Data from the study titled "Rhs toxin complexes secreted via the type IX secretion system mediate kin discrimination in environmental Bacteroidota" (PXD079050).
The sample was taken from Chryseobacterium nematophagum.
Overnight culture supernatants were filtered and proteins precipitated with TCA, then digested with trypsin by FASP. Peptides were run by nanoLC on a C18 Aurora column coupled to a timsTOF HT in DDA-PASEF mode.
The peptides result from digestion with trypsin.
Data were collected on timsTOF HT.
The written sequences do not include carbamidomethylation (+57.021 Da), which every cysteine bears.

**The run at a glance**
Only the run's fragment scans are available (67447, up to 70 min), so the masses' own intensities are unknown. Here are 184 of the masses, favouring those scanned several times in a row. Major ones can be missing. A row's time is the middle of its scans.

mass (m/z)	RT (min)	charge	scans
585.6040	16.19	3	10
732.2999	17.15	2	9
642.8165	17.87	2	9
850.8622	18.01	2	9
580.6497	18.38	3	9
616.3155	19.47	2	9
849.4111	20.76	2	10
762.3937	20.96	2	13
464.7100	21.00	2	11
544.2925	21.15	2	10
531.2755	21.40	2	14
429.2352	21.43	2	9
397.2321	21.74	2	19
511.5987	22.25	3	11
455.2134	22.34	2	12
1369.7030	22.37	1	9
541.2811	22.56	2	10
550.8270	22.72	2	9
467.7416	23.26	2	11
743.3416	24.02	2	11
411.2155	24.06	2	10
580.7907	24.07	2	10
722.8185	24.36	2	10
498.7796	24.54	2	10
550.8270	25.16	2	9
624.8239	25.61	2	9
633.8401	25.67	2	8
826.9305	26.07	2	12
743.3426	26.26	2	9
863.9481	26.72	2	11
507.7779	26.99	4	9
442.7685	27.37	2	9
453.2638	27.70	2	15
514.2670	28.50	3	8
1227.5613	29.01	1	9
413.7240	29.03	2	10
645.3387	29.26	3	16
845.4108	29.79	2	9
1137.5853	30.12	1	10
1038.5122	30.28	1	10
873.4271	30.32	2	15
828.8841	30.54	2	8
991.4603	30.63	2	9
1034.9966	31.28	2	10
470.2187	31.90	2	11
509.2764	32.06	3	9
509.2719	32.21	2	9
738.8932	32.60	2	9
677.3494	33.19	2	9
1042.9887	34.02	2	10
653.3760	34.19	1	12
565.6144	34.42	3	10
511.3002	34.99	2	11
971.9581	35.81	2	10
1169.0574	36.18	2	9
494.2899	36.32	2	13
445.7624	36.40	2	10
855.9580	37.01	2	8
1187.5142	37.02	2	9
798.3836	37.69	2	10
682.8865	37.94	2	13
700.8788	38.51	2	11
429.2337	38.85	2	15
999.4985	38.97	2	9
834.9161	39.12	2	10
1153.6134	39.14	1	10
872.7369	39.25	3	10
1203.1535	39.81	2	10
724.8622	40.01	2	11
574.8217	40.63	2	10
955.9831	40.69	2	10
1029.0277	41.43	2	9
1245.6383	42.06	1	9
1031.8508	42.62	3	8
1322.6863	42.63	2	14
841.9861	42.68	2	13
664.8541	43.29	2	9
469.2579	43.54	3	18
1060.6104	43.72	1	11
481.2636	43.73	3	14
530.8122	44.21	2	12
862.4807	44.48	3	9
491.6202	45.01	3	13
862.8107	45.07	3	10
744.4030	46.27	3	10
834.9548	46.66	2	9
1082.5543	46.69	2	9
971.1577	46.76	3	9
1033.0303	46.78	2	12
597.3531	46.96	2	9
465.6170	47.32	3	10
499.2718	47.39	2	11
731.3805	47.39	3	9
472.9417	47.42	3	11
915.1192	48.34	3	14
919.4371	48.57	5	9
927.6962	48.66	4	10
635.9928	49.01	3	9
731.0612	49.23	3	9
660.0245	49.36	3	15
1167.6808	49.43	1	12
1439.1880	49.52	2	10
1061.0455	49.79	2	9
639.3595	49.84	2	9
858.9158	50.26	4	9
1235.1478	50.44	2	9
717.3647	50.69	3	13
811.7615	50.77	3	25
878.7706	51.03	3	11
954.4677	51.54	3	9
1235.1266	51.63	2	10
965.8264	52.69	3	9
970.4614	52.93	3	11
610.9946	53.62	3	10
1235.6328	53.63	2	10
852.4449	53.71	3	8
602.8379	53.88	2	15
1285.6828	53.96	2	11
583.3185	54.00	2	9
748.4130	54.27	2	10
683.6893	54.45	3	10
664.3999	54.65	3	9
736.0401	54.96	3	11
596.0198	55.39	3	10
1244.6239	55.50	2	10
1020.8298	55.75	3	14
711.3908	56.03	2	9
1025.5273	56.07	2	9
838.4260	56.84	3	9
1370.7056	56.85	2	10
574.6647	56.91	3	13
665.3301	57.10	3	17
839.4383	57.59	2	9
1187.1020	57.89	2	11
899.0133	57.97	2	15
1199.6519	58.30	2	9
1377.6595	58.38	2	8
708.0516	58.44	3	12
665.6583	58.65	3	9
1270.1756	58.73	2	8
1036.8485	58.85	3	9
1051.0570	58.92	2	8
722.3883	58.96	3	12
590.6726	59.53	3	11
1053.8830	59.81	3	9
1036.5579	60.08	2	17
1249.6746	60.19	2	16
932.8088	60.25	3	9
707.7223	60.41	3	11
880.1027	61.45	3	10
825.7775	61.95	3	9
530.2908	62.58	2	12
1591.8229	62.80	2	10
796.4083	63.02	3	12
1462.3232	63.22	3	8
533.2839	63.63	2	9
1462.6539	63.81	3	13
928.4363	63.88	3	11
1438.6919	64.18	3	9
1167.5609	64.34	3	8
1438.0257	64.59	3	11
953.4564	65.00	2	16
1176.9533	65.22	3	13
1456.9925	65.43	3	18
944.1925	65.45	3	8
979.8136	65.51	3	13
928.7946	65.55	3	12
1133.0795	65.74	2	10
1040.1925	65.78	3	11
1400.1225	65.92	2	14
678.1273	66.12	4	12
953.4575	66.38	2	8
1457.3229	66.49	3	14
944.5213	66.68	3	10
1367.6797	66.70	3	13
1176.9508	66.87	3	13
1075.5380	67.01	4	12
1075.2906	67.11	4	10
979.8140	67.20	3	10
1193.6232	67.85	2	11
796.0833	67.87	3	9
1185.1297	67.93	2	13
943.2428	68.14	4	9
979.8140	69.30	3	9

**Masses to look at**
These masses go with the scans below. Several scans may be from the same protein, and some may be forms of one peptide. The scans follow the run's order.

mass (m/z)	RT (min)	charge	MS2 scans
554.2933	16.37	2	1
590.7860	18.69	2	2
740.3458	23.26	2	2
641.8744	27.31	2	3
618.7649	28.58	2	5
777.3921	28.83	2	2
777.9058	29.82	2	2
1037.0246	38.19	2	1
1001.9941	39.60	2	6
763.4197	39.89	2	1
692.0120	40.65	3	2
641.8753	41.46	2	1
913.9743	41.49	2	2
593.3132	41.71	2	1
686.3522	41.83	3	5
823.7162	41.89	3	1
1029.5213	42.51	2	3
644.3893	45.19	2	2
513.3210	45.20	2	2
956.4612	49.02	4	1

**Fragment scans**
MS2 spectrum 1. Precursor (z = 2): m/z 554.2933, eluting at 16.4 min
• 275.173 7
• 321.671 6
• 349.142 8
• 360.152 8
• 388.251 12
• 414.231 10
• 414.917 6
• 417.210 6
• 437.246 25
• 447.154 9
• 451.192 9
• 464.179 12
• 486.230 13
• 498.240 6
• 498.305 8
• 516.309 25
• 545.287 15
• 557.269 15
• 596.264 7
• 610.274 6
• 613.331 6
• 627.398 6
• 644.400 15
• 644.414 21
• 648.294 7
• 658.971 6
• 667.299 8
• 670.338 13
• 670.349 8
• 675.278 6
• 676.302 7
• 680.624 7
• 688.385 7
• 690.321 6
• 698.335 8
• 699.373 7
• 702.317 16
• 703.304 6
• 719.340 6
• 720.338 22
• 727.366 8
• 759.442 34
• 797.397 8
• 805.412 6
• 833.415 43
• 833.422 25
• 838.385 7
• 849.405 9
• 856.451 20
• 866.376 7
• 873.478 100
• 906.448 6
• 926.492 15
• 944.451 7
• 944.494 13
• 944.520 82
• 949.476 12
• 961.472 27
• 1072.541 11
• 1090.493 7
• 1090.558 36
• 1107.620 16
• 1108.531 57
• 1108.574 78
Peak assignments: 275.173 [y2], 388.251 [y3], 516.309 [y4], 644.414 [y5], 759.442 [y6], 873.478 [y7], 437.246 [y7^2+], 944.520 [y8], 464.179 [b4], 720.338 [b6], 833.415 [b7], 417.210 [b7^2+], 961.472 [b8], 498.305 [y4-H2O], 856.451 [y7-NH3], 926.492 [y8-H2O], 447.154 [b4-NH3], 702.317 [b6-H2O], 703.304 [b6-NH3], 944.451 [b8-NH3], 545.287 [precursor-H2O^2+], 486.230 [int. NDKQ]
Call: YANDKQIQK (0.99)

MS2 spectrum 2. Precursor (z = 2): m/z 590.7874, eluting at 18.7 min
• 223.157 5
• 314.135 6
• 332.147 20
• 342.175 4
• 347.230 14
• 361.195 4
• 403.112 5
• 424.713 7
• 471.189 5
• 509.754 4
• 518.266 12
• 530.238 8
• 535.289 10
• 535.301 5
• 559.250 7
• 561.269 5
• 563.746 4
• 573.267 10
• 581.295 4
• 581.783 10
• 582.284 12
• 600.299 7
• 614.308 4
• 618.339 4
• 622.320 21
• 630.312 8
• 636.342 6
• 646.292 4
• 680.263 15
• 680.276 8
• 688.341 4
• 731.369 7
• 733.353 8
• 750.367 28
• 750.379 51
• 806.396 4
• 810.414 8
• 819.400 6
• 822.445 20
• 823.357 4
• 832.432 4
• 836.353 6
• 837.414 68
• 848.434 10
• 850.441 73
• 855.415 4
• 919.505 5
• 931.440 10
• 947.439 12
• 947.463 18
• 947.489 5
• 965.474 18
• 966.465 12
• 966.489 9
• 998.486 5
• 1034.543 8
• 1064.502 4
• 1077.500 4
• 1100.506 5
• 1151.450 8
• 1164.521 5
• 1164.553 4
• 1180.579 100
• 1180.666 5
Peak assignments: 347.230 [y3], 535.289 [y5], 622.320 [y6], 750.379 [y7], 837.414 [y8], 965.474 [y9], 559.250 [b5], 646.292 [b6], 947.439 [b9], 518.266 [y5-NH3], 733.353 [y7-NH3], 819.400 [y8-H2O], 947.463 [y9-H2O], 581.783 [precursor-H2O^2+], 582.284 [precursor-H2O^2+ iso1]
Call: NTQSQSGMISK (0.99)

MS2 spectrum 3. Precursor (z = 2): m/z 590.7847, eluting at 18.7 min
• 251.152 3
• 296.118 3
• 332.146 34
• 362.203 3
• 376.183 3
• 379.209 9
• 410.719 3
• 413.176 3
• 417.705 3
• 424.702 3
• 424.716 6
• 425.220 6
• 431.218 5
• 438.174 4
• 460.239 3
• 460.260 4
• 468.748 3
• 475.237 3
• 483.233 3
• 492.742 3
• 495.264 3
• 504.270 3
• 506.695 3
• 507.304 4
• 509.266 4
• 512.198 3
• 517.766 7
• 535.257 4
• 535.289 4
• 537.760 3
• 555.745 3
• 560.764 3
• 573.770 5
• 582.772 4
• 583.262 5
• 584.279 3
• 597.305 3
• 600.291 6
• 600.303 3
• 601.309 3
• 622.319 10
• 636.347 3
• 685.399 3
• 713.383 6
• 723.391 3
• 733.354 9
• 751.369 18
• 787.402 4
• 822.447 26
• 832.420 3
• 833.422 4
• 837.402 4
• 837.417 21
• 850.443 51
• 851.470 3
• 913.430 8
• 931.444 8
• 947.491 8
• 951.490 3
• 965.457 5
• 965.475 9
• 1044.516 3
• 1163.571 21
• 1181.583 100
Same precursor as scan 2 and at about the same time. Recurring here: that scan's y5, y6, y8 and y9.
Peak assignments: 535.289 [y5], 622.319 [y6], 837.417 [y8], 965.475 [y9], 483.233 [y9^2+], 460.260 [y4-H2O], 733.354 [y7-NH3], 413.176 [b4-H2O]
Call: NTQSQSGMISK (0.90)

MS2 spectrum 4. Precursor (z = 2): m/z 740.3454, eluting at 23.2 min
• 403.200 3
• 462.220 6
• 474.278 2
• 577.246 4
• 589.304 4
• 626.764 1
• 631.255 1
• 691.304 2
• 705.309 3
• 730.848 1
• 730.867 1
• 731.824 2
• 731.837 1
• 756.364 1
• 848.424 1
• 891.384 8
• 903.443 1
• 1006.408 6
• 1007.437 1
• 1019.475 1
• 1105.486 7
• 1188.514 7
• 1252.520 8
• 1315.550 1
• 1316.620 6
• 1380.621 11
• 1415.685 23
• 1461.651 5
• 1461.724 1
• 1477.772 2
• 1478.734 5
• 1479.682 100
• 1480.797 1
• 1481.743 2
Peak assignments: 462.220 [y4], 577.246 [y5], 705.309 [y6], 891.384 [y7], 1006.408 [y8], 1105.486 [y9], 1252.520 [y10], 626.764 [y10^2+], 1380.621 [y11], 474.278 [b4], 589.304 [b5], 903.443 [b7], 1188.514 [y10-CH4SO], 1316.620 [y11-CH4SO], 1315.550 [b11-H2O], 731.824 [precursor-NH3^2+], 1479.682 [precursor]
Call: VKM(+15.99)VDWQDGEEK (0.99)

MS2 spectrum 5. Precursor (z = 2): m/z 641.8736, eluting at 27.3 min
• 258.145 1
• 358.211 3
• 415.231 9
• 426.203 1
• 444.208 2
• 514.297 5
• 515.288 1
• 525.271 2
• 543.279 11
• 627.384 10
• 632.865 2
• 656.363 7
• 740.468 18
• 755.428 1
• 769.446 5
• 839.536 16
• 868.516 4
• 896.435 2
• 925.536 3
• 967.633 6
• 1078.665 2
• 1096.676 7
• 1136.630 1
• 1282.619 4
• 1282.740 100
Peak assignments: 358.211 [y3], 415.231 [y4], 514.297 [y5], 627.384 [y6], 740.468 [y7], 839.536 [y8], 967.633 [y9], 1096.676 [y10], 444.208 [b4], 543.279 [b5], 656.363 [b6], 769.446 [b7], 868.516 [b8], 925.536 [b9], 1136.630 [b11], 1078.665 [y10-H2O], 426.203 [b4-H2O], 525.271 [b5-H2O], 632.865 [precursor-H2O^2+], 1282.740 [precursor], 258.145 [int. EK]
Call: GEEKVIIVGPNK (0.99)

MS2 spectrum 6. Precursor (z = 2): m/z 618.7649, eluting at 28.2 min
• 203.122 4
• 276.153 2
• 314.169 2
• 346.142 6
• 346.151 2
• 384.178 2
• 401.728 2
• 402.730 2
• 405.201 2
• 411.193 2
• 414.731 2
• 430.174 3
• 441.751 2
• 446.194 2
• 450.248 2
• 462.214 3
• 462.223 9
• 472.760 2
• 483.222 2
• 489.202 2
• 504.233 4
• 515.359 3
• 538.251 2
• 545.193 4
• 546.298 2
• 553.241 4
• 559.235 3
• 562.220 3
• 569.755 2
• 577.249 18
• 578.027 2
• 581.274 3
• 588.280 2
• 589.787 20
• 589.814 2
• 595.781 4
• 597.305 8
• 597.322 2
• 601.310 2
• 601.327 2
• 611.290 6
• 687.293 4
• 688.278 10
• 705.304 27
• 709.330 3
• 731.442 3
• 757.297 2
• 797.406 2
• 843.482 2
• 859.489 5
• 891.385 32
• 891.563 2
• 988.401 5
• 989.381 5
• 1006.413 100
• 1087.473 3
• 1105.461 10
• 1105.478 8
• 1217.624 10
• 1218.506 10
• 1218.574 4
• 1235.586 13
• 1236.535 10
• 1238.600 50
Against scan 4, the neutral mass is about 243.16 Da lighter. Shared peaks include that scan's y4, y5, y6, y7, y8 and y9. Shifted by that mass: scan 4's b5 to 346.142 (b3 here).
Peak assignments: 276.153 [y2], 405.201 [y3], 462.223 [y4], 577.249 [y5], 705.304 [y6], 891.385 [y7], 446.194 [y7^2+], 1006.413 [y8], 1105.478 [y9], 553.241 [y9^2+], 346.142 [b3], 559.235 [y5-H2O], 687.293 [y6-H2O], 688.278 [y6-NH3], 988.401 [y8-H2O], 989.381 [y8-NH3], 1087.473 [y9-H2O], 757.297 [b6-H2O], 203.122 [a2], 430.174 [int. DWQ]
Call: MVDWQDGEEK (0.99)

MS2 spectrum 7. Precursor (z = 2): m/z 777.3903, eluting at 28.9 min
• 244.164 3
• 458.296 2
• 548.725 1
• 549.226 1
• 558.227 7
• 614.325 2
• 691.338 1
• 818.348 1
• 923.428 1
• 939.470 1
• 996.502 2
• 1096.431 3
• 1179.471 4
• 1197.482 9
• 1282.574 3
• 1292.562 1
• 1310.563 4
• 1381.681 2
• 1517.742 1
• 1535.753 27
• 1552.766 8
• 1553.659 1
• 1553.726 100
Peak assignments: 614.325 [y6], 939.470 [y9], 923.428 [b8-NH3]
Call: QPEFLSTHPSPGTR (0.60)
Likely co-fragmented peptide: GDRNDPYYDTIPK (2+, m/z 777.37): 244.164 [y2], 458.296 [y4], 558.227 [b5], 818.348 [b7], 996.502 [y8], 1096.431 [b9], 1197.482 [b10], 1310.563 [b11], 1381.681 [y11]

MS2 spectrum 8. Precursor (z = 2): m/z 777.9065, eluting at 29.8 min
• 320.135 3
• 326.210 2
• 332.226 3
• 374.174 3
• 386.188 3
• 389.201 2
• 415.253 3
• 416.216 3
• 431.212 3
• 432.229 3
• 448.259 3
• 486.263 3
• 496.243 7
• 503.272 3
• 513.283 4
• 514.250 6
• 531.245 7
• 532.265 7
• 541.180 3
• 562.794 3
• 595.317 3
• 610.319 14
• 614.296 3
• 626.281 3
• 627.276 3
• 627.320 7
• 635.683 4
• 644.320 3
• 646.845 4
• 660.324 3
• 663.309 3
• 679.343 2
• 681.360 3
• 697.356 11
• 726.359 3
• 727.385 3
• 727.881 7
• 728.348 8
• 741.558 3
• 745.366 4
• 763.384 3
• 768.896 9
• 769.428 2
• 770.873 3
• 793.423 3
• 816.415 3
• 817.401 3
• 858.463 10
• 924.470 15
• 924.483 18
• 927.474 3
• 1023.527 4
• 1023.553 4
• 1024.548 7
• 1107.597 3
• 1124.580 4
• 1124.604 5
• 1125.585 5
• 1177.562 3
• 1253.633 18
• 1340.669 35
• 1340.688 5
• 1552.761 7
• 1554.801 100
Peak assignments: 332.226 [y3], 610.319 [y5], 697.356 [y6], 924.483 [y8], 1023.553 [y9], 1124.604 [y10], 562.794 [y10^2+], 1253.633 [y11], 627.320 [y11^2+], 1340.669 [y12], 727.385 [y13^2+], 431.212 [b4], 532.265 [b5], 745.366 [b7], 858.463 [b8], 679.343 [y6-H2O], 793.423 [y7-NH3], 503.272 [y9-H2O^2+], 514.250 [b5-H2O], 728.348 [b7-NH3], 927.474 [b9-H2O], 768.896 [precursor-H2O^2+], 1554.801 [precursor]
Call: TLSETVNLSYDKGK (0.99)

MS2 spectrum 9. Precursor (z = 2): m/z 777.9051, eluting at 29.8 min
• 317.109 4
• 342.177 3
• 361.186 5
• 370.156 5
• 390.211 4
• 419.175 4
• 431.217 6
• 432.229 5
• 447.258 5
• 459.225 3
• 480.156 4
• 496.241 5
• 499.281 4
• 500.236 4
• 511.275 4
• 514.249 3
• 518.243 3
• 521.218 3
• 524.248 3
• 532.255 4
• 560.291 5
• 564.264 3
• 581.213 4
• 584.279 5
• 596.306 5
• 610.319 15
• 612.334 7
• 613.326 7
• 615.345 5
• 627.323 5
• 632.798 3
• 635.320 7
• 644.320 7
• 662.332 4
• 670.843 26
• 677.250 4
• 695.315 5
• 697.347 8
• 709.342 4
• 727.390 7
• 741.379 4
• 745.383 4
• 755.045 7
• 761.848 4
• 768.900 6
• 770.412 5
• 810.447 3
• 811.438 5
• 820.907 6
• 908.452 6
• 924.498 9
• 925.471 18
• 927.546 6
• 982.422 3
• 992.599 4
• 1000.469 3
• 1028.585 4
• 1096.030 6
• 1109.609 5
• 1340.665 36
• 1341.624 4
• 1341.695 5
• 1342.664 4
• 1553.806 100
Same precursor as scan 8 and at about the same time. Shared peaks include scan 8's b4, b5, b7, y5, y6, y11^2+, y12 and y13^2+.
Peak assignments: 447.258 [y4], 610.319 [y5], 697.347 [y6], 810.447 [y7], 627.323 [y11^2+], 1340.665 [y12], 670.843 [y12^2+], 727.390 [y13^2+], 431.217 [b4], 532.255 [b5], 745.383 [b7], 662.332 [y12-NH3^2+], 514.249 [b5-H2O], 613.326 [b6-H2O], 768.900 [precursor-H2O^2+]
Call: TLSETVNLSYDKGK (0.99)

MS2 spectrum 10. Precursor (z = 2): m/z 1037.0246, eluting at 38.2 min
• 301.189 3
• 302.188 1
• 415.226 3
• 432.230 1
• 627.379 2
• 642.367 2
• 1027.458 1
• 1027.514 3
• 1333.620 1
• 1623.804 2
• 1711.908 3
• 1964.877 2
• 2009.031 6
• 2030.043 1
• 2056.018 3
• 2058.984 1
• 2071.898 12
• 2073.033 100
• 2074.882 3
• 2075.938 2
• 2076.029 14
Peak assignments: 415.226 [y4], 627.379 [y6], 1711.908 [y15], 2073.033 [precursor]
Call: M(+15.99)VDWQDGEEKVIIVGPNK (0.60)

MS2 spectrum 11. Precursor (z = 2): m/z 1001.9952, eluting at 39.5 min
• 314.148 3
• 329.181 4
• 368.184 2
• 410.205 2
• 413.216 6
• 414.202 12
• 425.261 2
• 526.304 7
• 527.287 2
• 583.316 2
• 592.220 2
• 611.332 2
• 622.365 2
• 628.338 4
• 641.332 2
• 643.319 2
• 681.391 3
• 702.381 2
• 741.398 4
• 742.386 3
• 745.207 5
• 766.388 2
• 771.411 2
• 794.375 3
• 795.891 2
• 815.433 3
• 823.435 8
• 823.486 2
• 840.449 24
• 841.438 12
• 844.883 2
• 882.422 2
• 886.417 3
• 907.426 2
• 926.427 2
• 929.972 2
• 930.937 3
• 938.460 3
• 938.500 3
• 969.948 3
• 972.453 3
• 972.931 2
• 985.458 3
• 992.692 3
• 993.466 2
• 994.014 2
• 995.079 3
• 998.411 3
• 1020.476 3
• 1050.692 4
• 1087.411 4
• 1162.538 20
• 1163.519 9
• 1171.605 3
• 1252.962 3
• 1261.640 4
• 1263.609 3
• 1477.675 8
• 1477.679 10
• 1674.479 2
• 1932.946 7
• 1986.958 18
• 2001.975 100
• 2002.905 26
Peak assignments: none made
Call: not identified

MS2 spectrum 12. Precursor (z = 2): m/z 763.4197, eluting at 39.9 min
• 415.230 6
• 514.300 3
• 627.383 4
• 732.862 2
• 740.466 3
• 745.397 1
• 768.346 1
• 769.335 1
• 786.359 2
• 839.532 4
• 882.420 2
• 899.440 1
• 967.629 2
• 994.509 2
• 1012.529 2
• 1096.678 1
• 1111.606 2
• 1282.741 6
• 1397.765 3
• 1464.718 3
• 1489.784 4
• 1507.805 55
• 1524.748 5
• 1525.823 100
Compared with scan 5, this peptide measures about 243.09 Da heavier. The peaks in common include that scan's y4, y5, y6, y7, y8, y9 and y10. Moved by the same mass: that scan's b5 to 786.359 (b7 here), b6 to 899.440 (b8 here), b7 to 1012.529 (b9 here), b8 to 1111.606 (b10 here).
Peak assignments: 415.230 [y4], 514.300 [y5], 627.383 [y6], 740.466 [y7], 839.532 [y8], 967.629 [y9], 1096.678 [y10], 1282.741 [y12], 1397.765 [y13], 786.359 [b7], 899.440 [b8], 1012.529 [b9], 1111.606 [b10], 768.346 [b7-H2O], 769.335 [b7-NH3], 882.420 [b8-NH3], 994.509 [b9-H2O], 1525.823 [precursor]
Call: QDGEEKVIIVGPNK (0.99)

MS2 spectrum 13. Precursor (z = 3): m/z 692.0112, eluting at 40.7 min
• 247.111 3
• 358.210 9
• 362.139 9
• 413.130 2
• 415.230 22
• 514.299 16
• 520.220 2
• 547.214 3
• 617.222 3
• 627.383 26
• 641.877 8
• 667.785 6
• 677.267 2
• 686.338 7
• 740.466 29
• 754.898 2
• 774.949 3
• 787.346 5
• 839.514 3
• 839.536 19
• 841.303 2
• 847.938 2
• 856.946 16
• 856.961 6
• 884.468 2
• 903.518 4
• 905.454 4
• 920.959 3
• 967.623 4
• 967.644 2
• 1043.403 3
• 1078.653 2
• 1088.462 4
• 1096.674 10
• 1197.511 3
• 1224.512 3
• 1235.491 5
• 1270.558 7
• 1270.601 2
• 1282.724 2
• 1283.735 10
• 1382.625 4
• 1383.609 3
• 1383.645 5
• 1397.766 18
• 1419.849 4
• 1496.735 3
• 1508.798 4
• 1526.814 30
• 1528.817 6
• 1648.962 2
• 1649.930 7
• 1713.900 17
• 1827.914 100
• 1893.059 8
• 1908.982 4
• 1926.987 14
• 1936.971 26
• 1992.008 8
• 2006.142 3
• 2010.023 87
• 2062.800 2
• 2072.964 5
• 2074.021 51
Compared with scan 12, this peptide measures about 548.19 Da heavier. Recurring here: that scan's y4, y5, y6, y7, y8, y9, y10 and y13.
Peak assignments: 358.210 [y3], 415.230 [y4], 514.299 [y5], 627.383 [y6], 740.466 [y7], 839.536 [y8], 967.623 [y9], 1096.674 [y10], 641.877 [y12^2+], 1397.766 [y13], 1526.814 [y14], 856.946 [y15^2+], 1827.914 [y16], 1926.987 [y17], 247.111 [b2], 362.139 [b3], 677.267 [b5], 1235.491 [b10], 667.785 [b11^2+], 1078.653 [y10-H2O], 1508.798 [y14-H2O], 754.898 [y14-H2O^2+], 847.938 [y15-H2O^2+], 905.454 [y16-H2O^2+], 1908.982 [y17-H2O], 1043.403 [b9-CH4SO], 1270.558 [b11-CH4SO], 1383.645 [b12-CH4SO], 1496.735 [b13-CH4SO], 686.338 [precursor-NH3^3+], 2074.021 [precursor]
Call: M(+15.99)VDWQ(+0.98)DGEEKVIIVGPNK (0.99)

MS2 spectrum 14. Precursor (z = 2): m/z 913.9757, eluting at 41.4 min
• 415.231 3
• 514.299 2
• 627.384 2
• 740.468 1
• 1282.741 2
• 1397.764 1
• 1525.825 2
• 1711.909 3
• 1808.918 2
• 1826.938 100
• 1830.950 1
Compared with scan 12, this peptide measures about 301.11 Da heavier. Shared peaks include scan 12's y4, y5, y6, y7, y12 and y13.
Peak assignments: 415.231 [y4], 514.299 [y5], 627.384 [y6], 740.468 [y7], 1282.741 [y12], 1397.764 [y13], 1525.825 [y14], 1711.909 [y15], 1826.938 [precursor]
Call: DWQDGEEKVIIVGPNK (0.90)

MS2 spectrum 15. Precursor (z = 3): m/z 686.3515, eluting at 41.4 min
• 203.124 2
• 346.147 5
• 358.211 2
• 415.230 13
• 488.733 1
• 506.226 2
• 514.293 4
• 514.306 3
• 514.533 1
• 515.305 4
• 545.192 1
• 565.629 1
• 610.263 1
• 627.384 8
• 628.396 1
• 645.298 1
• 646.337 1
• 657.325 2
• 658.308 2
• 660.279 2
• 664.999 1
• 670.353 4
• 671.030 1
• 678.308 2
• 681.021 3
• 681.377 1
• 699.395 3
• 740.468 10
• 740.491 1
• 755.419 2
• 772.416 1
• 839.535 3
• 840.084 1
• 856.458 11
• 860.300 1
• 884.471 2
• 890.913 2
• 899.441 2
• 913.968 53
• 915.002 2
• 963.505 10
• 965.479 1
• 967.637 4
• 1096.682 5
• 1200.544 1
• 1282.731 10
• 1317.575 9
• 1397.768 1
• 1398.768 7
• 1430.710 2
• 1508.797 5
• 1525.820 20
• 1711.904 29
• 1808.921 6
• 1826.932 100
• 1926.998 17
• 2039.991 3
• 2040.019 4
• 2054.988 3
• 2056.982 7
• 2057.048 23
Compared with scan 14, this peptide measures about 230.10 Da heavier. Shared peaks include that scan's y4, y5, y6, y7, y12, y13, y14 and y15.
Peak assignments: 358.211 [y3], 415.230 [y4], 514.293 [y5], 627.384 [y6], 740.468 [y7], 839.535 [y8], 967.637 [y9], 1096.682 [y10], 1282.731 [y12], 1397.768 [y13], 699.395 [y13^2+], 1525.820 [y14], 1711.904 [y15], 856.458 [y15^2+], 1826.932 [y16], 913.968 [y16^2+], 963.505 [y17^2+], 346.147 [b3], 660.279 [b5], 1317.575 [b11], 1508.797 [y14-NH3], 1808.921 [y16-H2O], 203.124 [a2], 2057.048 [precursor]
Call: MVDWQDGEEKVIIVGPNK (0.99)

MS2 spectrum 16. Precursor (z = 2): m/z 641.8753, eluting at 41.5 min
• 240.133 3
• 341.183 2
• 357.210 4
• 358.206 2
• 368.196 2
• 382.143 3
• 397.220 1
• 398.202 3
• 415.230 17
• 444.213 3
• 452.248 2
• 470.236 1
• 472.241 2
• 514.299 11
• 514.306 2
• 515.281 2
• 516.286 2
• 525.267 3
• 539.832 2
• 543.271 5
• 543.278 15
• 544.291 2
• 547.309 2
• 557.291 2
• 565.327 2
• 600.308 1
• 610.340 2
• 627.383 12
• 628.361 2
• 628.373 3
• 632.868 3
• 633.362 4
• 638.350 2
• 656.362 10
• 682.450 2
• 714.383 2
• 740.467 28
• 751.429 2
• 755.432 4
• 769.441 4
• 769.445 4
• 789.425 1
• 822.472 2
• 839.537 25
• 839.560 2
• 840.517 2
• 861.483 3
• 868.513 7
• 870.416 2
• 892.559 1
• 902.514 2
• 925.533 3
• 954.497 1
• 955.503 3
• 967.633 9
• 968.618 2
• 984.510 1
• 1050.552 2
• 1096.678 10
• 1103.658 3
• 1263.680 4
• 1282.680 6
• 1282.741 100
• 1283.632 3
Same precursor as scan 5, but 14 min later. Recurring here: scan 5's y3, y4, y5, y6, y7, y8, y9 and y10.
Peak assignments: 358.206 [y3], 415.230 [y4], 514.299 [y5], 627.383 [y6], 740.467 [y7], 839.537 [y8], 967.633 [y9], 1096.678 [y10], 444.213 [b4], 543.278 [b5], 656.362 [b6], 769.445 [b7], 868.513 [b8], 925.533 [b9], 341.183 [y3-NH3], 397.220 [y4-H2O], 398.202 [y4-NH3], 539.832 [y10-H2O^2+], 525.267 [b5-H2O], 638.350 [b6-H2O], 751.429 [b7-H2O], 515.281 [a5], 840.517 [a8], 632.868 [precursor-H2O^2+], 633.362 [precursor-NH3^2+], 1282.741 [precursor], 368.196 [int. VGPN]
Call: GEEKVIIVGPNK (0.99)

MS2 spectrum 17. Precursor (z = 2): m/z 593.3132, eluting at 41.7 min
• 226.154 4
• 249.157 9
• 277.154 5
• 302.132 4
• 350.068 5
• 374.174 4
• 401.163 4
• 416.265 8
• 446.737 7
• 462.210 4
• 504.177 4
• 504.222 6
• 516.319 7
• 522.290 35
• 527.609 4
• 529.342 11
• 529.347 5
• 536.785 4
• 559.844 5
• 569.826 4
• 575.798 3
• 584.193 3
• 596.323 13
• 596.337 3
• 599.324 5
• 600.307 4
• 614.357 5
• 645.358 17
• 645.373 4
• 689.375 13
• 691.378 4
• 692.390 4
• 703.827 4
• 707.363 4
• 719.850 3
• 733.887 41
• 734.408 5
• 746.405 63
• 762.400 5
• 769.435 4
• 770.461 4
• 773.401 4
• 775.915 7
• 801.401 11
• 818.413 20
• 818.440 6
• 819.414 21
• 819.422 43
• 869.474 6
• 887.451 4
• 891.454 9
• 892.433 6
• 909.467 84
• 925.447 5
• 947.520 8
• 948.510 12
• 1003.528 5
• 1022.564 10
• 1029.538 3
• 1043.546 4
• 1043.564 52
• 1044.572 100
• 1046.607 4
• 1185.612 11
Peak assignments: 516.319 [y4], 645.358 [y5], 746.405 [y6], 909.467 [y7], 1022.564 [y8], 277.154 [b2], 891.454 [y7-H2O], 892.433 [y7-NH3], 249.157 [a2], 1185.612 [precursor]
Call: YLYTEDLIR (0.99)

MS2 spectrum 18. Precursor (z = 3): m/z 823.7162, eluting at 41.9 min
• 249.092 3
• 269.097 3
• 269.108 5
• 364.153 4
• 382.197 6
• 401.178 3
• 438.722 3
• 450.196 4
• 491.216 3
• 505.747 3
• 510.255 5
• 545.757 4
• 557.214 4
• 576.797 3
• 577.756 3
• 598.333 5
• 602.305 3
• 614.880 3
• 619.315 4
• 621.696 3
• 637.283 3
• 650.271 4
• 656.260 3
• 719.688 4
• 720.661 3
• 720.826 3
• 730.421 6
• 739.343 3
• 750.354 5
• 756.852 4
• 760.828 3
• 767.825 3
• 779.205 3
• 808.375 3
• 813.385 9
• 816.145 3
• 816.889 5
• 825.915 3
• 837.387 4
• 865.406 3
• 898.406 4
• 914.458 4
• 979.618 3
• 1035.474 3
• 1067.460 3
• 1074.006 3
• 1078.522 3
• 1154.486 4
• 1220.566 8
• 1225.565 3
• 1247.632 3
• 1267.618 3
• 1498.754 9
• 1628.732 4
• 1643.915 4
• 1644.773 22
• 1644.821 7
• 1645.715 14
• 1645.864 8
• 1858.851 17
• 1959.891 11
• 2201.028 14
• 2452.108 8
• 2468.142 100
Peak assignments: 808.375 [y6], 1067.460 [y9], 1154.486 [y10], 577.756 [y10^2+], 1858.851 [y16], 1959.891 [y17], 2201.028 [y19], 269.108 [b2], 382.197 [b3], 510.255 [b4], 450.196 [y3-NH3], 1035.474 [y18-H2O^2+], 1644.773 [b15-NH3]
Call: HMIQTPPSYFLSSGDHGFYER (0.90)

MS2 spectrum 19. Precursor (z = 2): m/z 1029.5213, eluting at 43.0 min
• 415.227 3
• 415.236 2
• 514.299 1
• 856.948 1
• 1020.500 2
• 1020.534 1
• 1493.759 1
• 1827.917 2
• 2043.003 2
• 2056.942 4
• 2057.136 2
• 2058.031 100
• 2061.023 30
Against scan 15, the neutral mass is about 1.00 Da heavier. Shared peaks include scan 15's y4 and y5. Moved by the same mass, divided by the ion's charge: scan 15's y15^2+ to 856.948, y16 to 1827.917.
Peak assignments: 415.227 [y4], 514.299 [y5], 856.948 [y15^2+], 1827.917 [y16], 1020.500 [precursor-H2O^2+], 2058.031 [precursor]
Call: MVDWQ(+0.98)DGEEKVIIVGPNK (0.50)

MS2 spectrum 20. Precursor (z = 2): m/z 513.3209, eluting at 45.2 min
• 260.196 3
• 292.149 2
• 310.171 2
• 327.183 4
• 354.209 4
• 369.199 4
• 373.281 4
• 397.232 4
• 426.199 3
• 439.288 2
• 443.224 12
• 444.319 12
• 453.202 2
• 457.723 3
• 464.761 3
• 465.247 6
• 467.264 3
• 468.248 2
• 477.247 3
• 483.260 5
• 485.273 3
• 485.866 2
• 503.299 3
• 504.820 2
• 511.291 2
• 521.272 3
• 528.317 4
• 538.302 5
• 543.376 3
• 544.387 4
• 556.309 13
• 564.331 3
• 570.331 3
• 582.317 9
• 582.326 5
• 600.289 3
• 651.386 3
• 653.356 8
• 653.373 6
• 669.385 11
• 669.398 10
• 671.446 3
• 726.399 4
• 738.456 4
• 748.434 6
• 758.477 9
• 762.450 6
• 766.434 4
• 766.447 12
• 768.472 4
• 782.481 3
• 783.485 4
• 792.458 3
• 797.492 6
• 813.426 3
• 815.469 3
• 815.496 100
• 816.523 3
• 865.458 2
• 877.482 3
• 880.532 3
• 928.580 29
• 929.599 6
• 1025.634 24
Peak assignments: 260.196 [y2], 373.281 [y3], 444.319 [y4], 671.446 [y6], 758.477 [y7], 815.496 [y8], 928.580 [y9], 483.260 [b5], 582.326 [b6], 653.356 [b7], 766.447 [b8], 797.492 [y8-H2O], 465.247 [b5-H2O], 748.434 [b8-H2O], 738.456 [a8], 1025.634 [precursor]
Call: PIGSQVALLK (0.99)

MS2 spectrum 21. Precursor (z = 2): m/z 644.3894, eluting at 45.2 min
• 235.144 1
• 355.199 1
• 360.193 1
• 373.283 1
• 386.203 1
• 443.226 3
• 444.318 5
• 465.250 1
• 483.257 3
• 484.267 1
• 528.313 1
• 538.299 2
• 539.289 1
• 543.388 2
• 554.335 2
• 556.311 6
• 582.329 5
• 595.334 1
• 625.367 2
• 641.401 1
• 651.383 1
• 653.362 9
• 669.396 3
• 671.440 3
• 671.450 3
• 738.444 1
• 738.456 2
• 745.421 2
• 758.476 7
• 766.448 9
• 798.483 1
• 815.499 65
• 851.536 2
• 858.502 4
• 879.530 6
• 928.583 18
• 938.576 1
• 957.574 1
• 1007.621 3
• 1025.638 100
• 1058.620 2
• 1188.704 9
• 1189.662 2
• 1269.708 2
Against scan 20, this peptide measures about 262.14 Da heavier. Recurring here: that scan's y3, y4, y6, y7, y8 and y9.
Peak assignments: 373.283 [y3], 444.318 [y4], 543.388 [y5], 671.450 [y6], 758.476 [y7], 815.499 [y8], 928.583 [y9], 1025.638 [y10], 1188.704 [y11], 360.193 [b3], 798.483 [y8-NH3], 1007.621 [y10-H2O], 235.144 [a2], 355.199 [int. PIGS], 386.203 [int. IGSQ], 483.257 [int. PIGSQ], 582.329 [int. PIGSQV]
Call: VYPIGSQVALLK (0.99)
Likely co-fragmented peptide: VMTVLDIVKDR (2+, m/z 644.87): 745.421 [y6], 858.502 [y7], 957.574 [y8], 1058.620 [y9], 1189.662 [y10]

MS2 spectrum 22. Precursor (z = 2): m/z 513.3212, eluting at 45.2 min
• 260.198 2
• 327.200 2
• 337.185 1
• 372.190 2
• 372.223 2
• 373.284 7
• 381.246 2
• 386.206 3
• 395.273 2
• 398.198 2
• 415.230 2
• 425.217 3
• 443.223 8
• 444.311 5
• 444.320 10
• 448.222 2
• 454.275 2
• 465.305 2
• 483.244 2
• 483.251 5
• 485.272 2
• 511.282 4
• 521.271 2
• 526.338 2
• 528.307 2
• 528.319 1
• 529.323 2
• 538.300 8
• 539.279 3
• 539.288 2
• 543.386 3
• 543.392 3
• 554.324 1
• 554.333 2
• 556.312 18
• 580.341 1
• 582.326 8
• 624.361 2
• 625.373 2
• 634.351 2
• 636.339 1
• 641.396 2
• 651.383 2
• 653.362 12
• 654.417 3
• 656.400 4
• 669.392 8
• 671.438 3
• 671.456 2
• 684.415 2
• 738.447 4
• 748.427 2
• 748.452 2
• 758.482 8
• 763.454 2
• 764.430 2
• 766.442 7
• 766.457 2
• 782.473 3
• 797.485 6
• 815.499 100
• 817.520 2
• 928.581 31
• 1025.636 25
Same precursor as scan 20 and at about the same time. The peaks in common include scan 20's b8, y2, y3, y4, y6, y7, y8 and y9.
Peak assignments: 260.198 [y2], 373.284 [y3], 444.320 [y4], 543.386 [y5], 671.438 [y6], 758.482 [y7], 815.499 [y8], 928.581 [y9], 483.251 [b5], 582.326 [b6], 653.362 [b7], 766.442 [b8], 654.417 [y6-NH3], 797.485 [y8-H2O], 337.185 [b4-H2O], 636.339 [b7-NH3], 748.427 [b8-H2O], 554.333 [a6], 738.447 [a8], 1025.636 [precursor], 372.190 [int. GSQV], 386.206 [int. IGSQ]
Call: PIGSQVALLK (0.99)

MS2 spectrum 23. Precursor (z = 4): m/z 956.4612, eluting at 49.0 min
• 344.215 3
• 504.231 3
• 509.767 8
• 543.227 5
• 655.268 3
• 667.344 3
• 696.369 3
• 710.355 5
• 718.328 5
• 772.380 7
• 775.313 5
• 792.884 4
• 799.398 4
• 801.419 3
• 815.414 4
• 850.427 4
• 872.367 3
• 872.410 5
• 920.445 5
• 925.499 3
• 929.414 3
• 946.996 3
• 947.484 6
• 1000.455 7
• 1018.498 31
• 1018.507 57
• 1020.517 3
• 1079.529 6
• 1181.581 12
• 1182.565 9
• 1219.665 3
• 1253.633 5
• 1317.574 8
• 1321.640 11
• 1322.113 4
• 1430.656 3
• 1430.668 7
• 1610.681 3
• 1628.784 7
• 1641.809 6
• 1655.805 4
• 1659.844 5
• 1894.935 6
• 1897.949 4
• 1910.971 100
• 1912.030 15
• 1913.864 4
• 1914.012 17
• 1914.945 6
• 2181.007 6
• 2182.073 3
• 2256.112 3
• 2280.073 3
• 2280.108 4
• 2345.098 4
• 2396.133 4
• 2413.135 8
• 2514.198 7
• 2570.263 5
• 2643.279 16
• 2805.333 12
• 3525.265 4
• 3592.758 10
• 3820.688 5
Compared with scan 15, this peptide measures about 1765.78 Da heavier. Recurring here: that scan's b11. Moved by the same mass: scan 15's y4 to 2181.007 (y19 here), y5 to 2280.073 (y20 here), y16 to 3592.758 (y31 here).
Peak assignments: 1018.507 [y8], 1181.581 [y9], 2181.007 [y19], 2280.073 [y20], 1253.633 [y22^2+], 3592.758 [y31], 775.313 [b6], 1317.574 [b11], 1430.668 [b12], 772.380 [b13^2+], 850.427 [b15^2+], 1020.517 [b18^2+], 2514.198 [b22], 1321.640 [b24^2+], 2805.333 [b25]
Call: MVDWQDGEEKVIIVGPN(+0.98)KQSCVGAYPMECLQIK (0.60); MVDWQDGEEKVIIVGPNKQ(+0.98)SCVGAYPMECLQIK (0.25)
The doubt is over which residue is modified.

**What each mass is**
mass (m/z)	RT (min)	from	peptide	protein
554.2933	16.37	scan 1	YANDKQIQK	RHS repeat protein (A0A3M7LE61)
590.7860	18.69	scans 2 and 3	NTQSQSGMISK	DUF4377 domain-containing protein (A0A3M7L7L4)
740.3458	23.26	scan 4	VKM(+15.99)VDWQDGEEK	DUF4377 domain-containing protein (A0A3M7L7L4)
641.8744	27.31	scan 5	GEEKVIIVGPNK	DUF4377 domain-containing protein (A0A3M7L7L4)
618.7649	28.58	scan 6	MVDWQDGEEK	DUF4377 domain-containing protein (A0A3M7L7L4)
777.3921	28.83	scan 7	QPEFLSTHPSPGTR (uncertain)	M48 family peptidase (A0A3M7LD31), if the peptide is right
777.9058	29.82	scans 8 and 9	TLSETVNLSYDKGK	RHS repeat protein (A0A3M7LE61)
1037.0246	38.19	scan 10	M(+15.99)VDWQDGEEKVIIVGPNK (uncertain)	DUF4377 domain-containing protein (A0A3M7L7L4), if the peptide is right
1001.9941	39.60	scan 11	unknown	-
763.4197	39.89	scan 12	QDGEEKVIIVGPNK	DUF4377 domain-containing protein (A0A3M7L7L4)
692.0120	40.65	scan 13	M(+15.99)VDWQ(+0.98)DGEEKVIIVGPNK	DUF4377 domain-containing protein (A0A3M7L7L4)
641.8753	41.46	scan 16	GEEKVIIVGPNK	DUF4377 domain-containing protein (A0A3M7L7L4)
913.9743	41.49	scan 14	DWQDGEEKVIIVGPNK	DUF4377 domain-containing protein (A0A3M7L7L4)
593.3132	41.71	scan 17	YLYTEDLIR	RHS repeat protein (A0A3M7LE61)
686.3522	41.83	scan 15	MVDWQDGEEKVIIVGPNK	DUF4377 domain-containing protein (A0A3M7L7L4)
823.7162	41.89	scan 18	HMIQTPPSYFLSSGDHGFYER	RHS repeat protein (A0A3M7LE61)
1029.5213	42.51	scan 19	MVDWQ(+0.98)DGEEKVIIVGPNK (uncertain)	DUF4377 domain-containing protein (A0A3M7L7L4), if the peptide is right
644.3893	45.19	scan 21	VYPIGSQVALLK	M48 family peptidase (A0A3M7LD31)
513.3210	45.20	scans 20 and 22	PIGSQVALLK	M48 family peptidase (A0A3M7LD31)
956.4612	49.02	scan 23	MVDWQDGEEKVIIVGPN(+0.98)KQSCVGAYPMECLQIK (site uncertain)	DUF4377 domain-containing protein (A0A3M7L7L4)

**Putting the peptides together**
- Scans 1, 8, 9, 17 and 18: 4 peptides of RHS repeat protein (D1632_05405, A0A3M7LE61). These scans cover residues 76-89, 383-403, 685-693 and 885-893 of its 1088 residues.
- Scans 2, 3, 4, 5, 6, 12, 13, 14, 15, 16 and 23: 8 peptides of DUF4377 domain-containing protein (D1632_14285, A0A3M7L7L4). These scans cover residues 34-79 of its 136 residues. Scans 10 and 19 may belong here too.
- Scans 20, 21 and 22: 2 peptides of M48 family peptidase (D1632_01160, A0A3M7LD31). These scans cover residues 179-190 of its 268 residues. Scan 7 may belong here too.